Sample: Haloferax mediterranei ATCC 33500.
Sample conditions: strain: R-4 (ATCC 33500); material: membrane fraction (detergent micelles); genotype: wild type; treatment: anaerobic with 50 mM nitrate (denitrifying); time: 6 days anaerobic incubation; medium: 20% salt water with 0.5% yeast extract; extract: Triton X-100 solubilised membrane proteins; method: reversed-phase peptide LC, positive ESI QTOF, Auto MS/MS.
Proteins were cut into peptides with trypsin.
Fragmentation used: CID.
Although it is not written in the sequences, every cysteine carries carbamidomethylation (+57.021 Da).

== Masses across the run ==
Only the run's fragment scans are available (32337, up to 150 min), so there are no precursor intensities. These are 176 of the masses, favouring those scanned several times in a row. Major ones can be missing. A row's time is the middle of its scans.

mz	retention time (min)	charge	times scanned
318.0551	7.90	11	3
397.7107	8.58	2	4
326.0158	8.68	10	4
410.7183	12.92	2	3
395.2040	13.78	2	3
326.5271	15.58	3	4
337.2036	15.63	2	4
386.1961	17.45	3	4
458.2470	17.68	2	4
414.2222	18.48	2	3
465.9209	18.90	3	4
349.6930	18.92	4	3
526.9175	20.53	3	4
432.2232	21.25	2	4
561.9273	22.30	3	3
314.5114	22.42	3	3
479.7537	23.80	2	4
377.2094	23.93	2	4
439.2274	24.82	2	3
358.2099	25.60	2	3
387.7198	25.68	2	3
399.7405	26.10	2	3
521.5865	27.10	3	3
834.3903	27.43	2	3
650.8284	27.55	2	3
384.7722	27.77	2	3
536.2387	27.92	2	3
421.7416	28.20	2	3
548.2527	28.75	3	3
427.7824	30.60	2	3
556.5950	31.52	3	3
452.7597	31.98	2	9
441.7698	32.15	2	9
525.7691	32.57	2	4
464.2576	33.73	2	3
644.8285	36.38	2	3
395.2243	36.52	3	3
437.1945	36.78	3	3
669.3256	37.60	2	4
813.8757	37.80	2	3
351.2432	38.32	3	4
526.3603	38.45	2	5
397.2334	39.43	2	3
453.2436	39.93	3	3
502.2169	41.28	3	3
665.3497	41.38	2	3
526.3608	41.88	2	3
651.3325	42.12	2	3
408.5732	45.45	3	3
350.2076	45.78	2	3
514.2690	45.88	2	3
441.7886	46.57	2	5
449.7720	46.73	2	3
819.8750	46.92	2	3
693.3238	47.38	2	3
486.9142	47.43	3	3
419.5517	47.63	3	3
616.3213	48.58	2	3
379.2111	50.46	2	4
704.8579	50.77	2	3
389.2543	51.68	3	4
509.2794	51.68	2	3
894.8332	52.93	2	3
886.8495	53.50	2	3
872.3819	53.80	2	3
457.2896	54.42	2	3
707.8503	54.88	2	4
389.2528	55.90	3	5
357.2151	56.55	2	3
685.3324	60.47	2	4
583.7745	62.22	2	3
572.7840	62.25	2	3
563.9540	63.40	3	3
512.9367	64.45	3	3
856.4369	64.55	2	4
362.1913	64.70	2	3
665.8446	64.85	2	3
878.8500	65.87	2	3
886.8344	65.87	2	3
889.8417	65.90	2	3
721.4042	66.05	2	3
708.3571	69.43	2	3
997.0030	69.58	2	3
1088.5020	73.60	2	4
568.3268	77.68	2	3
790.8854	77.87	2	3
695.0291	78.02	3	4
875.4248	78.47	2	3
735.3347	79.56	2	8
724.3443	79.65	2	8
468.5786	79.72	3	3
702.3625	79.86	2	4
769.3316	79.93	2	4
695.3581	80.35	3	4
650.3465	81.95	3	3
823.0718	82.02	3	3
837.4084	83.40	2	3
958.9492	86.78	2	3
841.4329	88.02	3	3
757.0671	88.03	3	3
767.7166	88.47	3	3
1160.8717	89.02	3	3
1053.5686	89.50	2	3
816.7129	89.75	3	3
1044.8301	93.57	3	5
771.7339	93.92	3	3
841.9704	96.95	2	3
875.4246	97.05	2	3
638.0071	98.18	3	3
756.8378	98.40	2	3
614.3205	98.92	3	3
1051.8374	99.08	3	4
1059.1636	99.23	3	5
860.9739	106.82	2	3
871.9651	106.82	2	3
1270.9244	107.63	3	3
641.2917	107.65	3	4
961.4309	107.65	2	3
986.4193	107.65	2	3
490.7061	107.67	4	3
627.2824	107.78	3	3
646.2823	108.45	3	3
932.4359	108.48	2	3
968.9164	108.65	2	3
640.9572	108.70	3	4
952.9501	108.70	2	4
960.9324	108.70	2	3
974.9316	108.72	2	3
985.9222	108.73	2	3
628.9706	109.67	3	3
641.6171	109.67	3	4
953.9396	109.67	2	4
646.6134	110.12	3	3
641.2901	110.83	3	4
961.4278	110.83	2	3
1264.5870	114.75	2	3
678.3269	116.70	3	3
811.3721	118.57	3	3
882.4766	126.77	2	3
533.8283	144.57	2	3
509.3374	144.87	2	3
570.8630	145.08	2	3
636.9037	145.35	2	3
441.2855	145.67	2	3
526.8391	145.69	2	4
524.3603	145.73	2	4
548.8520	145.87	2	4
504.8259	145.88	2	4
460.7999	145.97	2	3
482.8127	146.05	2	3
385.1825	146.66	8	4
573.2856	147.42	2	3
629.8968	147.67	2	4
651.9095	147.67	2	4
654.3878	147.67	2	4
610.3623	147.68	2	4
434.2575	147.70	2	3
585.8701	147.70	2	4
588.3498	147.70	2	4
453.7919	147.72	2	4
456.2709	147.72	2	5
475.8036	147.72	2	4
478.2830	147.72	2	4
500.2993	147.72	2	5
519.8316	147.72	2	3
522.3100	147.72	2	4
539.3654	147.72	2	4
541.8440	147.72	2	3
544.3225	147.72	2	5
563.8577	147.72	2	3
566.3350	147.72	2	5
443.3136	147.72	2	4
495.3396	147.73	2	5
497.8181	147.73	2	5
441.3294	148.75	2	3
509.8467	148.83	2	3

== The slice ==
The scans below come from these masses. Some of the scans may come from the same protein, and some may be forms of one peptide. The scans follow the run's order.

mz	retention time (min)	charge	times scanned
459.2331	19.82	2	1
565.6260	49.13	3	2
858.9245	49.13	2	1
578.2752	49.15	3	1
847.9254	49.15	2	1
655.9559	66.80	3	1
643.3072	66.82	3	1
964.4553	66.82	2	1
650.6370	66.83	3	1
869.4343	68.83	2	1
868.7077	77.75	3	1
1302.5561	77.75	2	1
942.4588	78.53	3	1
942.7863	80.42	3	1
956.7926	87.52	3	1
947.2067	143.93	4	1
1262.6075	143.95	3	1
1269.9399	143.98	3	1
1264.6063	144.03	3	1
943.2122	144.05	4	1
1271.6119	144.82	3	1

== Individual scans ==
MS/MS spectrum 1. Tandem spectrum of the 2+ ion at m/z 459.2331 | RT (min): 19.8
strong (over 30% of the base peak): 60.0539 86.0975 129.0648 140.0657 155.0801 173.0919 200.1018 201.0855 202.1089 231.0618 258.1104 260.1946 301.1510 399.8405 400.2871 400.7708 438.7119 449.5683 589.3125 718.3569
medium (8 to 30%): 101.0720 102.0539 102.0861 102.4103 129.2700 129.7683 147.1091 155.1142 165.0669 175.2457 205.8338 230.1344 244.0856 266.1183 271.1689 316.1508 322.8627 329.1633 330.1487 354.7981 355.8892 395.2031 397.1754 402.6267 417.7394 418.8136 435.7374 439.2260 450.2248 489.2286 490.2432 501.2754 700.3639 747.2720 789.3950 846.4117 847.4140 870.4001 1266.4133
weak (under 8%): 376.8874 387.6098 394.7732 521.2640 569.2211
Ions assigned: imm. L/I 86.0975, a2 101.0720, imm. E 102.0539, b2 129.0648, y1 147.1091, b3 200.1018, y2 260.1946, y7(2+) 395.2031, precursor-H2O(2+) 450.2248, y4 490.2432, y5 589.3125, y6 718.3569, y7 789.3950, y8 846.4117
Candidates:
- AGAEVN[Deamidated]DIK	very likely
From: Phosphoesterase (hflC, I3R2N0)

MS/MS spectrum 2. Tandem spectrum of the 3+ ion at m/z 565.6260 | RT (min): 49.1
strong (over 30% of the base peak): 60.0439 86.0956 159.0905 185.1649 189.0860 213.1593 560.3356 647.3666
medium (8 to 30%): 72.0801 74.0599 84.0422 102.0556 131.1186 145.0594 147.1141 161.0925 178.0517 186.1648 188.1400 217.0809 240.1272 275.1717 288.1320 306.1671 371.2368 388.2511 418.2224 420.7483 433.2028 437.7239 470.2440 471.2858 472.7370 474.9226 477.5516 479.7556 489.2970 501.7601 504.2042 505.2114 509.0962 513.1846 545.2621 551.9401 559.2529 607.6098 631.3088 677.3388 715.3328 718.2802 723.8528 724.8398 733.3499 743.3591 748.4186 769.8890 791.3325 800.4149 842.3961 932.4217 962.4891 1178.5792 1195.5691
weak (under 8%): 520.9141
Ions assigned: imm. S 60.0439, imm. V 72.0801, y1(2+) 74.0599, imm. L/I 86.0956, imm. E 102.0556, SG internal 145.0594, y1 147.1141, imm. W 159.0905, TS-CO internal 161.0925, a2 185.1649, TS internal 189.0860, b2 213.1593, SE internal 217.0809, y2 275.1717, WT internal 288.1320, a3 371.2368, y3 388.2511, y8(2+) 418.2224, y9-H2O(2+) 437.7239, y4-H2O 471.2858, y4 489.2970, WTSE internal 504.2042, y5 560.3356, y6 647.3666, y14-NH3(2+) 733.3499, y7 748.4186, b8-H2O 842.3961, y10-NH3 962.4891, y12 1195.5691
Candidates:
- VIWTSESGSTSATLQK	near certain
From: Flagellin (HFX_6257, I3RAX0)

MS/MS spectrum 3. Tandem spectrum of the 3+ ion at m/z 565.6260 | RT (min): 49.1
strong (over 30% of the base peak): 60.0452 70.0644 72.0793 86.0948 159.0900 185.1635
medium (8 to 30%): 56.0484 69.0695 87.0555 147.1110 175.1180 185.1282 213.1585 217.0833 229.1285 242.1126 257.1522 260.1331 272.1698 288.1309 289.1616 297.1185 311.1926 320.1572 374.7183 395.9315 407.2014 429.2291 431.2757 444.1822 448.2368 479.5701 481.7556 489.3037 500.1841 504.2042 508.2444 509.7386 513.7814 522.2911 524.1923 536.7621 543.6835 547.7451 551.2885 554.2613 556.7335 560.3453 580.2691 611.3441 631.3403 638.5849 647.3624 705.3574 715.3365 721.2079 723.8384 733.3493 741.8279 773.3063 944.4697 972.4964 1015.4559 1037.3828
The same precursor as scan 2 and at about the same time. Shared peaks include scan 2's b2, y1, y4, y5 and y6.
Ions assigned: imm. S 60.0452, imm. V 72.0793, imm. L/I 86.0948, y1 147.1110, imm. W 159.0900, a2 185.1635, b2 213.1585, y7(2+) 374.7183, y4 489.3037, WTSE internal 504.2042, y5 560.3453, y6 647.3624, y14-NH3(2+) 733.3493
Candidates:
- VIWTSESGSTSATLQK	very likely
From: Flagellin (HFX_6257, I3RAX0)

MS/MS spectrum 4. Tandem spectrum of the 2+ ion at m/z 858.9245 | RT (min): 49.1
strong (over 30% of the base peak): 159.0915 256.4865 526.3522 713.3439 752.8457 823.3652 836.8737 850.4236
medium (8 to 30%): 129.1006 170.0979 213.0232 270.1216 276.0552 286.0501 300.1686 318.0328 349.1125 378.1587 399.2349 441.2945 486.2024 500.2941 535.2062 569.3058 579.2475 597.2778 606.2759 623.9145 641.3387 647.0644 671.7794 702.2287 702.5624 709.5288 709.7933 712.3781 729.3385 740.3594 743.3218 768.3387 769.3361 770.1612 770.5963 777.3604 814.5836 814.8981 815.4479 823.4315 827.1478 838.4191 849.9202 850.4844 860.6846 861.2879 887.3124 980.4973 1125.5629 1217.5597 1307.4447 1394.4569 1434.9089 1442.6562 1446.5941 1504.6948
Ions assigned: nothing assigned
Candidates: none found

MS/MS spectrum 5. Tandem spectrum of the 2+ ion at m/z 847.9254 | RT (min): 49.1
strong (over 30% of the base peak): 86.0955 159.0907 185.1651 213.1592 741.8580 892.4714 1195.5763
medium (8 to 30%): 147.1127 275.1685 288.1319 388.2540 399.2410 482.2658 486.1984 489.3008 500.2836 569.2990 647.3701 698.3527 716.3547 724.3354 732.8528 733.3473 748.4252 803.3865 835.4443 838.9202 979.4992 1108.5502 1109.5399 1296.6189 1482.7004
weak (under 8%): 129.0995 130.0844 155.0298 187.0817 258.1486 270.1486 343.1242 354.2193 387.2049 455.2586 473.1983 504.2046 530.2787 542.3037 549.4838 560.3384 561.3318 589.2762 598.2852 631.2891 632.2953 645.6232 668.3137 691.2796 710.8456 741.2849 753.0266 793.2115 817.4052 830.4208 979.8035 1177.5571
Same neutral mass as scan 2, at another charge and at about the same time. The peaks in common include scan 2's y1, y2, y3, y4, y5, y6, y7 and y12.
Ions assigned: imm. L/I 86.0955, y1-NH3 130.0844, y1 147.1127, imm. W 159.0907, a2 185.1651, b2 213.1592, y2-NH3 258.1486, y2 275.1685, WT internal 288.1319, y3 388.2540, b3 399.2410, y4 489.3008, b4 500.2836, WTSE internal 504.2046, y5 560.3384, b5-H2O 569.2990, y12(2+) 598.2852, y6 647.3701, b6-H2O 698.3527, b6 716.3547, y14-H2O(2+) 732.8528, y14-NH3(2+) 733.3473, y14(2+) 741.8580, y7 748.4252, b7 803.3865, y8 835.4443, precursor-H2O(2+) 838.9202, y9 892.4714, y10 979.4992, y11 1108.5502, y12-H2O 1177.5571, y12 1195.5763, y13 1296.6189, y14 1482.7004
Candidates:
- VIWTSESGSTSATLQK	very likely
From: Flagellin (HFX_6257, I3RAX0)

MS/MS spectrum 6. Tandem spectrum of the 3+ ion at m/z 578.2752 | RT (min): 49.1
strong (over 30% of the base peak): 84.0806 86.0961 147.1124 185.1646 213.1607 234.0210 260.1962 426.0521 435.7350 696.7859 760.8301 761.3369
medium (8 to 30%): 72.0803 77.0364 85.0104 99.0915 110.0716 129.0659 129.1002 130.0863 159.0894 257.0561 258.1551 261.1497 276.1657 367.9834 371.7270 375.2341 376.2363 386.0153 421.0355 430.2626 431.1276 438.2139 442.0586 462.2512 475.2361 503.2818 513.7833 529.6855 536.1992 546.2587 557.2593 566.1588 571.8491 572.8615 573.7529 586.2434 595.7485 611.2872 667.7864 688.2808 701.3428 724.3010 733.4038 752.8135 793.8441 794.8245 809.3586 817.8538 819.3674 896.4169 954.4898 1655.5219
Ions assigned: nothing assigned
Candidates: none found

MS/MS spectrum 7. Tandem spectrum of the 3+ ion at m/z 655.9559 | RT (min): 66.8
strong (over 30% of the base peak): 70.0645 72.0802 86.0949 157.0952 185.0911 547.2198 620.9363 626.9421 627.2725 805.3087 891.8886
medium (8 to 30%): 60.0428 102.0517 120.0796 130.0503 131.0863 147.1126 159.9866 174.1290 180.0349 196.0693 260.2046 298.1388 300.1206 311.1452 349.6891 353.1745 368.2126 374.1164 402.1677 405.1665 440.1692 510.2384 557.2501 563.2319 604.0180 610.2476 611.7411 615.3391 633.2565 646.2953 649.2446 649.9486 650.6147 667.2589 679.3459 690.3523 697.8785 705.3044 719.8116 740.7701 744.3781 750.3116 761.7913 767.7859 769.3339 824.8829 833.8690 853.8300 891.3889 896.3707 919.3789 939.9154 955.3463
Ions assigned: imm. P 70.0645, imm. V 72.0802, imm. L/I 86.0949, y1 147.1126, a2 157.0952, b2 185.0911, b3 300.1206, y9(2+) 563.2319, y5 615.3391, y16(3+) 626.9421, y16(3+)+i 627.2725, precursor-H2O(3+) 649.9486, y12(2+) 719.8116, y6 744.3781, y14-H2O(2+) 824.8829, y14(2+) 833.8690, y15(2+) 891.3889, y15(2+)+i 891.8886, y16(2+) 939.9154
Candidates:
- SPDEVIAEVDEEEEPIK, carrying a calcium ion in place of two protons (+37.947 Da) at an undetermined site	very likely
From: Phosphoesterase (hflC, I3R2N0)

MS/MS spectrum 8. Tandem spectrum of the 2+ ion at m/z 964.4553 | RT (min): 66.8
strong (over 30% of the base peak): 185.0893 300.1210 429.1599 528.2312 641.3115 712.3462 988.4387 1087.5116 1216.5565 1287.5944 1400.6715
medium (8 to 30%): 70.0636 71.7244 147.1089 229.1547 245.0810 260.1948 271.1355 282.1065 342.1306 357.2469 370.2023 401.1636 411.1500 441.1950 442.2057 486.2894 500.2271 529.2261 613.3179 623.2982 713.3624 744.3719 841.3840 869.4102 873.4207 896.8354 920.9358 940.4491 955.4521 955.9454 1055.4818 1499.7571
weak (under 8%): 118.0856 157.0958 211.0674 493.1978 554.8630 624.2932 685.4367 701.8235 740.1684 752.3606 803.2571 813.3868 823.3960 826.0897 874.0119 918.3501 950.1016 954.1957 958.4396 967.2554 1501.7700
Compared with scan 7, the neutral mass is about 37.95 Da lighter. The peaks in common include scan 7's b2, b3 and y6. Shifted by that mass, divided by the ion's charge: scan 7's y16(2+) to 920.9358.
Ions assigned: imm. P 70.0636, a2 157.0958, b2 185.0893, y2 260.1948, b3-H2O 282.1065, b3 300.1210, PDE internal 342.1306, y3 357.2469, a4 401.1636, b4-H2O 411.1500, b4 429.1599, PDEV internal 441.1950, y4 486.2894, b5 528.2312, a6 613.3179, b6-H2O 623.2982, b6 641.3115, b7 712.3462, y6 744.3719, b8 841.3840, y7 873.4207, y16(2+) 920.9358, b9 940.4491, precursor-H2O(2+) 955.4521, precursor-NH3(2+) 955.9454, y8 988.4387, b10 1055.4818, y9 1087.5116, y10 1216.5565, y11 1287.5944, y12 1400.6715, y13 1499.7571
Candidates:
- SPDEVIAEVDEEEEPIK	near certain
From: Phosphoesterase (hflC, I3R2N0)

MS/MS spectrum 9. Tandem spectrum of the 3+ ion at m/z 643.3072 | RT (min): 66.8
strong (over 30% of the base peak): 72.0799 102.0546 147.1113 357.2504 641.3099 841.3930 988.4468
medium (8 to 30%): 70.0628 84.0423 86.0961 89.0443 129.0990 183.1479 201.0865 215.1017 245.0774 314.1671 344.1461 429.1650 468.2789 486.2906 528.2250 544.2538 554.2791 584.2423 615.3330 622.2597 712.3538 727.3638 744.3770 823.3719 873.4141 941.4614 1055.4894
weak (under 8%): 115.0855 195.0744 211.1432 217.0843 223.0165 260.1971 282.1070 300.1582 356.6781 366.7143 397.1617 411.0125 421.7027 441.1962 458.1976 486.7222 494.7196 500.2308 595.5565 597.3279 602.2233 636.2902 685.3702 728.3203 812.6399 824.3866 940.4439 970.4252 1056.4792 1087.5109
The same neutral mass as scan 8, at another charge and at about the same time. The peaks in common include scan 8's b10, y2, y3, y4, y6, y7, y8 and y9.
Ions assigned: imm. P 70.0628, imm. V 72.0799, imm. L/I 86.0961, imm. E 102.0546, y1 147.1113, PI-CO internal 183.1479, AE internal 201.0865, PI internal 211.1432, VD internal 215.1017, DE internal 245.0774, y2 260.1971, b3-H2O 282.1070, DEV internal 344.1461, y3 357.2504, b4 429.1650, PDEV internal 441.1962, y4-H2O 468.2789, y4 486.2906, y8(2+) 494.7196, a5 500.2308, b5 528.2250, y9(2+) 544.2538, PDEVI internal 554.2791, y5-H2O 597.3279, y5 615.3330, b6 641.3099, b7 712.3538, y6-NH3 727.3638, y6 744.3770, b8-H2O 823.3719, b8 841.3930, y7 873.4141, b9 940.4439, y8-H2O 970.4252, y8 988.4468, b10 1055.4894, y9 1087.5109
Candidates:
- SPDEVIAEVDEEEEPIK	near certain
From: Phosphoesterase (hflC, I3R2N0)

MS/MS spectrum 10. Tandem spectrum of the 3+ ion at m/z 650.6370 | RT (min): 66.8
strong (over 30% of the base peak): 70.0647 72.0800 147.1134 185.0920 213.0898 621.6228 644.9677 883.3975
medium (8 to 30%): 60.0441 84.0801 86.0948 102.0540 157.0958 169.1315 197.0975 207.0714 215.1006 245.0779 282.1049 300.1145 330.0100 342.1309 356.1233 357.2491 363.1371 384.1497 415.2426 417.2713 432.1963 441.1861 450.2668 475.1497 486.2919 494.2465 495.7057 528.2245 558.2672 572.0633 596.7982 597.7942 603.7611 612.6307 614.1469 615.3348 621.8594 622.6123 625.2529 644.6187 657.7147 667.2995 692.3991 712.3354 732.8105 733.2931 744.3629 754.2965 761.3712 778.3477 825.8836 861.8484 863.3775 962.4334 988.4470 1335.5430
Compared with scan 9, the neutral mass is about 21.99 Da heavier. Shared peaks include that scan's b5, y1, y3, y4, y5, y6 and y8. Moved by the same mass: scan 9's b8 to 863.3775, b9 to 962.4334.
Ions assigned: a1 60.0441, imm. P 70.0647, imm. V 72.0800, imm. K-NH3 84.0801, imm. L/I 86.0948, imm. E 102.0540, y1 147.1134, a2 157.0958, b2 185.0920, VD internal 215.1006, DE internal 245.0779, b3-H2O 282.1049, b3 300.1145, PDE internal 342.1309, y3 357.2491, y4 486.2919, b5 528.2245, y5 615.3348, y16(3+) 621.6228, precursor-H2O(3+) 644.6187, precursor-NH3(3+) 644.9677, y6 744.3629, y13(2+) 761.3712, y14(2+) 825.8836, b8 863.3775, y15(2+) 883.3975, b9 962.4334, y8 988.4470, b12 1335.5430
Candidates:
- SPDEVIAEVDEEEEPIK with a sodium ion in place of a proton (+21.982 Da); the site is not settled	very likely
From: Phosphoesterase (hflC, I3R2N0)

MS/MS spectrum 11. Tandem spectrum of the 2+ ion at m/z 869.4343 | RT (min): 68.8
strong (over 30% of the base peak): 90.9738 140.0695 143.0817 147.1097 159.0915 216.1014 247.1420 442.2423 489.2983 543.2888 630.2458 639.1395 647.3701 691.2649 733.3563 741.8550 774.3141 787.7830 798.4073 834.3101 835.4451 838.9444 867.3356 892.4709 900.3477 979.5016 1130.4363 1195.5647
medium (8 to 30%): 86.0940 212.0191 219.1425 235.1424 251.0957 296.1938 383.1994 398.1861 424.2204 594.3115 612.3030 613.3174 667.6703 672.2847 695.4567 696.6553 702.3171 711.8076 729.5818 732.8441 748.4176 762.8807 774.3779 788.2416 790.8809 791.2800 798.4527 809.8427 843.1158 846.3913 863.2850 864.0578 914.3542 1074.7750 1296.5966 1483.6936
Relative to scan 2, this peptide measures about 43.00 Da heavier. The peaks in common include that scan's y4, y6, y7 and y12.
Ions assigned: imm. L/I 86.0940, b1 143.0817, imm. W 159.0915, b3 442.2423, y4 489.2983, b4 543.2888, b5-H2O 612.3030, y6 647.3701, y14-H2O(2+) 732.8441, y14(2+) 741.8550, y7 748.4176, y15(2+) 798.4073, y8 835.4451, b7 846.3913, y9 892.4709, y10 979.5016, y12 1195.5647
Candidates:
- [Carbamyl]-VIWTSESGSTSATLQK	very likely
From: Flagellin (HFX_6257, I3RAX0)

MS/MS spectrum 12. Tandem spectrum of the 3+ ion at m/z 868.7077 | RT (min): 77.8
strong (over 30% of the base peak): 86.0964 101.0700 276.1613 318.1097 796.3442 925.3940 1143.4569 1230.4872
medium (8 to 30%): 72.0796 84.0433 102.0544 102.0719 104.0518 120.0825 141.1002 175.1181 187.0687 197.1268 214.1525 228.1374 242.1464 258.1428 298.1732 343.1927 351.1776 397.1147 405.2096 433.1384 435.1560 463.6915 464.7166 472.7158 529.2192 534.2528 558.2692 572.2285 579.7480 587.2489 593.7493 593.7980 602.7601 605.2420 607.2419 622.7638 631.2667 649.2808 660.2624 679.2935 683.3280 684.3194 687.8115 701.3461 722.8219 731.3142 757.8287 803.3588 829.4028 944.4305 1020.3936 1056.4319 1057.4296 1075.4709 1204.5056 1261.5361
Ions assigned: imm. V 72.0796, imm. E-H2O 84.0433, imm. L/I 86.0964, a1 101.0700, imm. E 102.0544, a1+i 102.0719, imm. M 104.0518, imm. F 120.0825, y1 175.1181, a2 214.1525, b2 242.1464, GLS internal 258.1428, y2 276.1613, MEG internal 318.1097, b3 343.1927, y3 405.2096, DMEG internal 433.1384, SSME internal 435.1560, y4 534.2528, y9(2+) 572.2285, y10-NH3(2+) 607.2419, y5-H2O 631.2667, y5 649.2808, b7-H2O 683.3280, b7-NH3 684.3194, b7 701.3461, y6 796.3442, b8 829.4028, y7 925.3940, b9 944.4305, y8 1056.4319, b10 1075.4709, y9 1143.4569, b11 1204.5056, y10 1230.4872, b12 1261.5361
Candidates:
- QLTGSDVQDMEGLSSMEFDEETR	near certain
From: Phosphoesterase (hflC, I3R2N0)

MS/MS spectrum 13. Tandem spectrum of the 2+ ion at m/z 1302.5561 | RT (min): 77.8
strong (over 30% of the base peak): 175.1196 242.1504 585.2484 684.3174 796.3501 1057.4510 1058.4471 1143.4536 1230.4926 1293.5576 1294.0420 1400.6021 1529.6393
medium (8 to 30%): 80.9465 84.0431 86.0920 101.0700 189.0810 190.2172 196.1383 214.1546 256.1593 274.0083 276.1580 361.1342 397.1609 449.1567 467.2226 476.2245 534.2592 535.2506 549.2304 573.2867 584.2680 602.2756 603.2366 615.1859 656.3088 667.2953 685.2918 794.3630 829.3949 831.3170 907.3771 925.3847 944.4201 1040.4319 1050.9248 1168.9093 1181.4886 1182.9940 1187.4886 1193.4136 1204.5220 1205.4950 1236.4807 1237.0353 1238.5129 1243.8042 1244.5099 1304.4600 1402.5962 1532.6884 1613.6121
Same neutral mass as scan 12, in a different charge state and at about the same time. Recurring here: scan 12's b9, b11, y1, y4, y6, y7, y9 and y10.
Ions assigned: imm. E-H2O 84.0431, a1 101.0700, y1 175.1196, a2 214.1546, b2 242.1504, TGSD internal 361.1342, y4 534.2592, b6-H2O 584.2680, b6-NH3 585.2484, b6 602.2756, b7-NH3 684.3174, y6 796.3501, b8 829.3949, y7-H2O 907.3771, y7 925.3847, b9 944.4201, y18-NH3(2+) 1050.9248, b10-H2O 1057.4510, b10-NH3 1058.4471, y9 1143.4536, b11-NH3 1187.4886, b11 1204.5220, y10 1230.4926, y22(2+) 1238.5129, b12-NH3 1244.5099, precursor-H2O(2+) 1293.5576, precursor-NH3(2+) 1294.0420, y12 1400.6021, y13 1529.6393
Candidates:
- QLTGSDVQDMEGLSSMEFDEETR	near certain
From: Phosphoesterase (hflC, I3R2N0)

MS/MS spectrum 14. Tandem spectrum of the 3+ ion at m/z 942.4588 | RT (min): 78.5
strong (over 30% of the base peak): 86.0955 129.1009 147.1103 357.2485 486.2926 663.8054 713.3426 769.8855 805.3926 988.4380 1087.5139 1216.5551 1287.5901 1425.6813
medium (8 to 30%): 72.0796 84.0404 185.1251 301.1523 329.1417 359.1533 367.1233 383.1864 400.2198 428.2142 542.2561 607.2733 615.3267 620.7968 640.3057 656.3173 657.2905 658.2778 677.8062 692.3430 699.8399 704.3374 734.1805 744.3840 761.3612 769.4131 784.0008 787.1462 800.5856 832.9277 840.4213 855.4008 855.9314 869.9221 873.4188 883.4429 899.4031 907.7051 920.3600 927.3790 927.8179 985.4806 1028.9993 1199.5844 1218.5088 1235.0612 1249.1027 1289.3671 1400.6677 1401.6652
Relative to scan 9, this peptide measures about 897.45 Da heavier. The peaks in common include scan 9's y1, y3, y4, y5, y6, y7, y8 and y9. Moved by the same mass: scan 9's b5 to 1425.6813 (b14 here).
Ions assigned: imm. V 72.0796, imm. L/I 86.0955, y1-H2O 129.1009, y1 147.1103, a4 301.1523, b4 329.1417, y3 357.2485, a5 400.2198, b5 428.2142, y4 486.2926, b6 542.2561, y5 615.3267, b7 657.2905, b13(2+) 663.8054, y12-NH3(2+) 692.3430, b14-H2O(2+) 704.3374, b14(2+) 713.3426, y6 744.3840, b15-NH3(2+) 761.3612, b15(2+) 769.8855, b16(2+) 805.3926, y7-H2O 855.4008, b17(2+) 869.9221, y7 873.4188, b10 985.4806, y8 988.4380, y9 1087.5139, y21(2+) 1199.5844, y10 1216.5551, b23(2+) 1235.0612, y22(2+) 1249.1027, y11 1287.5901, y12 1400.6677, y12+i 1401.6652, b14 1425.6813
Candidates:
- AGAEVNDIKSPDEVIAEVDEEEEPIK	near certain
From: Phosphoesterase (hflC, I3R2N0)

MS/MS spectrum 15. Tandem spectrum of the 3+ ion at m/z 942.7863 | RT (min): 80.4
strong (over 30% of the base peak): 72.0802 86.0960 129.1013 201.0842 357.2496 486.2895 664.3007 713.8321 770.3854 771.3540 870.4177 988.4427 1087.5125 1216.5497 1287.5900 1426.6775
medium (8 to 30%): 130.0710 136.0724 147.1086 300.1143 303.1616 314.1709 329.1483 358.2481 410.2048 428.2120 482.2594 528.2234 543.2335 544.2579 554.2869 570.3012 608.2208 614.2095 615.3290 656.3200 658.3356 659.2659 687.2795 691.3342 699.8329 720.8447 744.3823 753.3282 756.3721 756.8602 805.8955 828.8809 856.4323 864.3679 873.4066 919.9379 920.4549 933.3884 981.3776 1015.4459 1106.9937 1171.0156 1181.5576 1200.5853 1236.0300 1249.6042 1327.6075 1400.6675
Compared with scan 14, the neutral mass is about 0.98 Da heavier. The peaks in common include scan 14's y5, y6, y7, y8, y9, y10, y11 and y12. Moved by the same mass, divided by the ion's charge: that scan's b6 to 543.2335, b13(2+) to 664.3007, b14 to 1426.6775, b14(2+) to 713.8321, b15(2+) to 770.3854.
Ions assigned: imm. V 72.0802, imm. L/I 86.0960, y1-H2O 129.1013, AE internal 201.0842, IAE internal 314.1709, b4 329.1483, y3 357.2496, b5-H2O 410.2048, b5 428.2120, y4 486.2895, b6 543.2335, y9(2+) 544.2579, y5 615.3290, b13(2+) 664.3007, b14(2+) 713.8321, y6 744.3823, b8-H2O 753.3282, b15(2+) 770.3854, b8 771.3540, b16(2+) 805.8955, b17(2+) 870.4177, y7 873.4066, b18(2+) 919.9379, y8 988.4427, y9 1087.5125, b22(2+) 1171.0156, y10 1216.5497, y22(2+) 1249.6042, y11 1287.5900, b13 1327.6075, y12 1400.6675, b14 1426.6775
Candidates:
- AGAEVN[Deamidated]DIKSPDEVIAEVDEEEEPIK	very likely
From: Phosphoesterase (hflC, I3R2N0)

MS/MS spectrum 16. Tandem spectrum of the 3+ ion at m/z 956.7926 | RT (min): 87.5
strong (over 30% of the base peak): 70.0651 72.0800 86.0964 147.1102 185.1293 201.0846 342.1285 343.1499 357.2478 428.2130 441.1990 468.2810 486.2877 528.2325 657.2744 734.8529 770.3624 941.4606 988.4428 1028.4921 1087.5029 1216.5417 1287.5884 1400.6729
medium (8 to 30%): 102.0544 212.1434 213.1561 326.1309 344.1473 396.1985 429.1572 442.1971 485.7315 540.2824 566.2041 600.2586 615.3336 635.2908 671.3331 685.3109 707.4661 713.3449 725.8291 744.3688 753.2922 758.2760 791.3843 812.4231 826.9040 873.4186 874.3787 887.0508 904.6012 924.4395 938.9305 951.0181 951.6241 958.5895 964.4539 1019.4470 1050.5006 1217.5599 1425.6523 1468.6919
Relative to scan 14, the neutral mass is about 43.00 Da heavier. Shared peaks include scan 14's y5, y6, y7, y8, y9, y10, y11 and y12. Moved by the same mass, divided by the ion's charge: that scan's b10 to 1028.4921, b13(2+) to 685.3109, b14 to 1468.6919, b14(2+) to 734.8529, b15(2+) to 791.3843.
Ions assigned: imm. P 70.0651, imm. V 72.0800, imm. L/I 86.0964, imm. E 102.0544, y1 147.1102, IA internal 185.1293, AE internal 201.0846, PDE internal 342.1285, y3 357.2478, b5 428.2130, SPDE internal 429.1572, y4-H2O 468.2810, y4 486.2877, y10-NH3(2+) 600.2586, y5 615.3336, y11-H2O(2+) 635.2908, b7 657.2744, b13(2+) 685.3109, b14-H2O(2+) 725.8291, b14(2+) 734.8529, y6 744.3688, b8 770.3624, b15(2+) 791.3843, b16(2+) 826.9040, y7 873.4186, b9-NH3 924.4395, b9 941.4606, y17(2+) 964.4539, y8 988.4428, b10 1028.4921, y9 1087.5029, y10 1216.5417, y11 1287.5884, y12 1400.6729, b14 1468.6919
Candidates:
- AGAEVNDIK[Carbamyl]SPDEVIAEVDEEEEPIK	very likely
From: Phosphoesterase (hflC, I3R2N0)

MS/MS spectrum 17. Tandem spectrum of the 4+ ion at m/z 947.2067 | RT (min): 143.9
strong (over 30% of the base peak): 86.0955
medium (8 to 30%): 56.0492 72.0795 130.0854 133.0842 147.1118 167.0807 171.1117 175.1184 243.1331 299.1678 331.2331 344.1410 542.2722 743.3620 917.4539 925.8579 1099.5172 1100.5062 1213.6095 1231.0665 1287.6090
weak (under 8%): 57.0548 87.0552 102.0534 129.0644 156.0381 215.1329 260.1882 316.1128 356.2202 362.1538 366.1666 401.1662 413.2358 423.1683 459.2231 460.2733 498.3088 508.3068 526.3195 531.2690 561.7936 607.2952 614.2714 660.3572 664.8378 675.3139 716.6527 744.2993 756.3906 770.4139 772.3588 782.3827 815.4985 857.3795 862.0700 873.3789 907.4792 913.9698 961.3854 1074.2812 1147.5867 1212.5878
Ions assigned: imm. V 72.0795, imm. L/I 86.0955, imm. N 87.0552, a1 102.0534, y1-NH3 130.0854, y1 147.1118, LG internal 171.1117, b2 243.1331, LGQ internal 299.1678, DEA internal 316.1128, y3 331.2331, LDD internal 344.1410, b3 356.2202, GLDD internal 401.1662, b4 413.2358, y4 460.2733, b5-H2O 508.3068, b5 526.3195, y6 660.3572, y7-H2O 770.4139, y8 917.4539, b10 1099.5172, b11 1212.5878, y22(2+) 1231.0665, y23(2+) 1287.6090
Candidates:
- ELLGLDDIDDILGQIDEAAEM[Oxidation]NVEQLEQEAEAIK	very likely
From: Phosphoesterase (hflC, I3R2N0)

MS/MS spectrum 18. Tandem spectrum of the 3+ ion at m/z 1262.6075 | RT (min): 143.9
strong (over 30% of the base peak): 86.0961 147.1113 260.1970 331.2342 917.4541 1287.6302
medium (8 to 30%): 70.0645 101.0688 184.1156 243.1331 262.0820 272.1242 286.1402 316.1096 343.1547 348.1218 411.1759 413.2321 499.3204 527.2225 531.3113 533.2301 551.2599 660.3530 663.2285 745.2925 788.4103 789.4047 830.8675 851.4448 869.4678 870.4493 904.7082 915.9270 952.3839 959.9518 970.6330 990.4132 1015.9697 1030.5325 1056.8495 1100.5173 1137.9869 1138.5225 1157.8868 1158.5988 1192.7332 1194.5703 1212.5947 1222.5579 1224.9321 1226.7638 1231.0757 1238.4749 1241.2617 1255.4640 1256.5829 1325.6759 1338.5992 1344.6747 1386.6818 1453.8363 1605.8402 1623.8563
The same neutral mass as scan 17, in a different charge state and at about the same time. Shared peaks include that scan's b2, b4, b11, y1, y3, y6, y8 and y22(2+).
Ions assigned: imm. L/I 86.0961, y1 147.1113, b2 243.1331, y2 260.1970, M[Oxidation]N internal 262.0820, EAA internal 272.1242, GLD internal 286.1402, y3 331.2342, AEM[Oxidation] internal 348.1218, b4 413.2321, y5 531.3113, y6 660.3530, y7 788.4103, b8-H2O 851.4448, b8 869.4678, y16-NH3(2+) 915.9270, y8 917.4541, y17(2+) 959.9518, y18-NH3(2+) 1015.9697, y9 1030.5325, y20(2+) 1138.5225, y10 1158.5988, b11-H2O 1194.5703, b11 1212.5947, y22-NH3(2+) 1222.5579, y22(2+) 1231.0757, precursor-H2O(3+) 1256.5829, y11 1287.6302, b12 1325.6759, b15-H2O 1605.8402, b15 1623.8563
Candidates:
- ELLGLDDIDDILGQIDEAAEM[Oxidation]NVEQLEQEAEAIK	near certain
From: Phosphoesterase (hflC, I3R2N0)

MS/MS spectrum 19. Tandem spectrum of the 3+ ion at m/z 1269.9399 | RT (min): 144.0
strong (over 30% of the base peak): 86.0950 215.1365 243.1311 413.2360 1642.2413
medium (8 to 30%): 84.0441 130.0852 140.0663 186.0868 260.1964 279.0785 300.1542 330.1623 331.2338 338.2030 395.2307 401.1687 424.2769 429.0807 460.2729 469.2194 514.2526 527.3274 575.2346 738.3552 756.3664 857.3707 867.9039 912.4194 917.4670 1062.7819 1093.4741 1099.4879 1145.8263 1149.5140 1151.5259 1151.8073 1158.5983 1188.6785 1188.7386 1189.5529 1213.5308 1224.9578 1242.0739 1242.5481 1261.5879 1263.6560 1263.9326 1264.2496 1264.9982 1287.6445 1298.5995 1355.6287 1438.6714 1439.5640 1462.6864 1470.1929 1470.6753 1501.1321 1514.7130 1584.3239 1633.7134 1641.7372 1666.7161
Ions assigned: imm. E-H2O 84.0441, imm. L/I 86.0950, y1-NH3 130.0852, GQ internal 186.0868, a2 215.1365, b2 243.1311, y2 260.1964, y3 331.2338, b3-H2O 338.2030, b4-H2O 395.2307, b4 413.2360, y4 460.2729, b7-H2O 738.3552, b7 756.3664, y8 917.4670, y20(2+) 1149.5140, y31(3+) 1151.5259, y10 1158.5983, y21(2+) 1213.5308, y22(2+) 1242.0739, precursor-H2O(3+) 1263.9326, precursor-NH3(3+) 1264.2496, y11 1287.6445, y23(2+) 1298.5995, y26(2+) 1470.1929, y29(2+) 1641.7372, y29(2+)+i 1642.2413
Candidates:
- ELLGLDDIDDILGQIDEAAEM[Oxidation]NVEQLEQEAEAIK with a sodium ion in place of a proton (+21.982 Da); the site is not settled	toss-up
From: Phosphoesterase (hflC, I3R2N0), if the peptide is right

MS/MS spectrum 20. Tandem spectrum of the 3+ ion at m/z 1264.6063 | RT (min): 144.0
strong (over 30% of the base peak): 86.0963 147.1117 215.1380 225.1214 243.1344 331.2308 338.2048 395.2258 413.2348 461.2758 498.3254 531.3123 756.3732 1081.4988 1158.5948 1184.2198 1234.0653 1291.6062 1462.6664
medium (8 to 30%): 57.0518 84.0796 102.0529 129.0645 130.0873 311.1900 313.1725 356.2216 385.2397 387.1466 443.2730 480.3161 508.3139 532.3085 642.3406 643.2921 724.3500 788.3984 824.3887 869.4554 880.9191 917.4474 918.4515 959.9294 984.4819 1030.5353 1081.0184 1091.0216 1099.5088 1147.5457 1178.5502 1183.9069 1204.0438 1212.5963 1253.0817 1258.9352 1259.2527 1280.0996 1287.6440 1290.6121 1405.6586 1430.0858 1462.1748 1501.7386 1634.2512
Against scan 18, this peptide measures about 6.00 Da heavier. The peaks in common include scan 18's b11, y1, y3, y5, y8, y9, y10 and y11. Shifted by that mass, divided by the ion's charge: scan 18's y22(2+) to 1234.0653.
Ions assigned: imm. K-NH3 84.0796, imm. L/I 86.0963, y1-NH3 130.0873, y1 147.1117, a2 215.1380, b2-H2O 225.1214, b2 243.1344, y3 331.2308, b3-H2O 338.2048, b3 356.2216, a4 385.2397, EQE internal 387.1466, b4-H2O 395.2258, b4 413.2348, b5-H2O 508.3139, y5 531.3123, y6-H2O 642.3406, b7 756.3732, b8 869.4554, y15(2+) 880.9191, y8 917.4474, b9 984.4819, y9 1030.5353, b10-H2O 1081.4988, b10 1099.5088, y10 1158.5948, b11 1212.5963, y22(2+) 1234.0653, precursor-NH3(3+) 1258.9352, y11 1287.6440, y23(2+) 1290.6121, y26(2+) 1462.1748, y26(2+)+i 1462.6664
Candidates:
- ELLGLDDIDDILGQIDEAAEMNVEQLEQEAEAIK with a sodium ion in place of a proton (+21.982 Da) (unlocalised)	very likely
From: Phosphoesterase (hflC, I3R2N0)

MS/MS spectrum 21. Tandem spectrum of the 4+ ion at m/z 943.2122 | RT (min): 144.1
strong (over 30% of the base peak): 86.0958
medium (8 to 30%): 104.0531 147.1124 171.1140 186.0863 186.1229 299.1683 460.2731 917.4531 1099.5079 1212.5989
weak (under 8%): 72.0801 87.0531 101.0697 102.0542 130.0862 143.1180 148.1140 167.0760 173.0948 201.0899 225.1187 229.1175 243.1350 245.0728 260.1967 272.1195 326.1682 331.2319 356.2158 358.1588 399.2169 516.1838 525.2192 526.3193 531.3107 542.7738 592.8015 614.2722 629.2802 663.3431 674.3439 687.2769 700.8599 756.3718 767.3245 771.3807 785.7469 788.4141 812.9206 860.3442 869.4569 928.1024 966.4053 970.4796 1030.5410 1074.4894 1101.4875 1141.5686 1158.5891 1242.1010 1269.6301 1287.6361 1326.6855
Relative to scan 17, this peptide measures about 15.98 Da lighter. The peaks in common include scan 17's b3, b5, b10, b11, y1, y3, y4 and y8.
Ions assigned: imm. V 72.0801, imm. L/I 86.0958, imm. Q 101.0697, a1 102.0542, imm. M 104.0531, y1-NH3 130.0862, y1 147.1124, y1+i 148.1140, GQ internal 186.0863, b2-H2O 225.1187, LD internal 229.1175, b2 243.1350, y2 260.1967, LGQ internal 299.1683, y3 331.2319, b3 356.2158, IDE internal 358.1588, y4 460.2731, b5 526.3193, y5 531.3107, b7 756.3718, y7-NH3 771.3807, y7 788.4141, b8 869.4569, y8 917.4531, y9 1030.5410, b10 1099.5079, y10-NH3 1141.5686, y10 1158.5891, b11 1212.5989, y11-H2O 1269.6301, y11 1287.6361
Candidates:
- ELLGLDDIDDILGQIDEAAEMNVEQLEQEAEAIK	near certain
From: Phosphoesterase (hflC, I3R2N0)

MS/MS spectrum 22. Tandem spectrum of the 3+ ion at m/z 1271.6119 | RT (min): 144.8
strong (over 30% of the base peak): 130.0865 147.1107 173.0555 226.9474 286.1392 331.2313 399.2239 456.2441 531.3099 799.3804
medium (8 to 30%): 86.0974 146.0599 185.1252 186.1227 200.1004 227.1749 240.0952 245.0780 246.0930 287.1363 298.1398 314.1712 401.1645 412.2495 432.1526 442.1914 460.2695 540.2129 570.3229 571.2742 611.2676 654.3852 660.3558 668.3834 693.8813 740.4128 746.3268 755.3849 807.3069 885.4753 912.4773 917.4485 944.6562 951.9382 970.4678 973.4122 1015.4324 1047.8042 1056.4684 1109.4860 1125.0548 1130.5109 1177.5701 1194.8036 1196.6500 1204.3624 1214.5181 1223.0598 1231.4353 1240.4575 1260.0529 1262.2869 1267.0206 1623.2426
Ions assigned: imm. L/I 86.0974, y1-NH3 130.0865, y1 147.1107, b1 173.0555, LL internal 227.1749, DE internal 245.0780, b2 286.1392, EAI internal 314.1712, y3 331.2313, b3 399.2239, GLDD internal 401.1645, b4 456.2441, y4 460.2695, y5 531.3099, y6 660.3558, b7 799.3804, b8 912.4773, y8 917.4485, y22(2+) 1223.0598
Candidates:
- [Carbamyl]-ELLGLDDIDDILGQIDEAAEMNVEQLEQEAEAIK	toss-up
From: Phosphoesterase (hflC, I3R2N0), if the peptide is right

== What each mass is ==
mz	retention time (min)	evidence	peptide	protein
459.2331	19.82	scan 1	AGAEVN[Deamidated]DIK	hflC
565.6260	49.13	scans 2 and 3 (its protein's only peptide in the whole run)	VIWTSESGSTSATLQK	Flagellin (I3RAX0) (rests on one peptide)
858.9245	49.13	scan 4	not assigned	-
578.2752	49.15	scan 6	not assigned	-
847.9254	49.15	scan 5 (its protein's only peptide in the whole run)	VIWTSESGSTSATLQK	Flagellin (I3RAX0) (rests on one peptide)
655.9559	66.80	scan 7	SPDEVIAEVDEEEEPIK, carrying a calcium ion in place of two protons (+37.947 Da) at an undetermined site	hflC
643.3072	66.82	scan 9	SPDEVIAEVDEEEEPIK	hflC
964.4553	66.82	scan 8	SPDEVIAEVDEEEEPIK	hflC
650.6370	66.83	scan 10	SPDEVIAEVDEEEEPIK and a sodium ion in place of a proton (+21.982 Da), position not fixed by the fragments	hflC
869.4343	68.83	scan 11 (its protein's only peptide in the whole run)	[Carbamyl]-VIWTSESGSTSATLQK	Flagellin (I3RAX0) (rests on one peptide)
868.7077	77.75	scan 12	QLTGSDVQDMEGLSSMEFDEETR	hflC
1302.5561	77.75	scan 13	QLTGSDVQDMEGLSSMEFDEETR	hflC
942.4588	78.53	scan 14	AGAEVNDIKSPDEVIAEVDEEEEPIK	hflC
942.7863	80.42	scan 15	AGAEVN[Deamidated]DIKSPDEVIAEVDEEEEPIK	hflC
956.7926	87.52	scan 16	AGAEVNDIK[Carbamyl]SPDEVIAEVDEEEEPIK	hflC
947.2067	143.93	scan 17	ELLGLDDIDDILGQIDEAAEM[Oxidation]NVEQLEQEAEAIK	hflC
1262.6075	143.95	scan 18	ELLGLDDIDDILGQIDEAAEM[Oxidation]NVEQLEQEAEAIK	hflC
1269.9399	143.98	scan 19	ELLGLDDIDDILGQIDEAAEM[Oxidation]NVEQLEQEAEAIK, carrying a sodium ion in place of a proton (+21.982 Da) at an undetermined site (only a guess)	hflC, if the peptide is right
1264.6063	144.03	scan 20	ELLGLDDIDDILGQIDEAAEMNVEQLEQEAEAIK plus a sodium ion in place of a proton (+21.982 Da), site not determined	hflC
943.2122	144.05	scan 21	ELLGLDDIDDILGQIDEAAEMNVEQLEQEAEAIK	hflC
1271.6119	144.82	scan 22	[Carbamyl]-ELLGLDDIDDILGQIDEAAEMNVEQLEQEAEAIK (only a guess)	hflC, if the peptide is right

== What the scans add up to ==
- Scans 1, 7, 8, 9, 10, 12, 13, 14, 15, 16, 17, 18, 20 and 21: 5 peptides of Phosphoesterase (hflC, I3R2N0). These scans cover residues 291-373 of its 426 residues. Scans 19 and 22 may belong here too.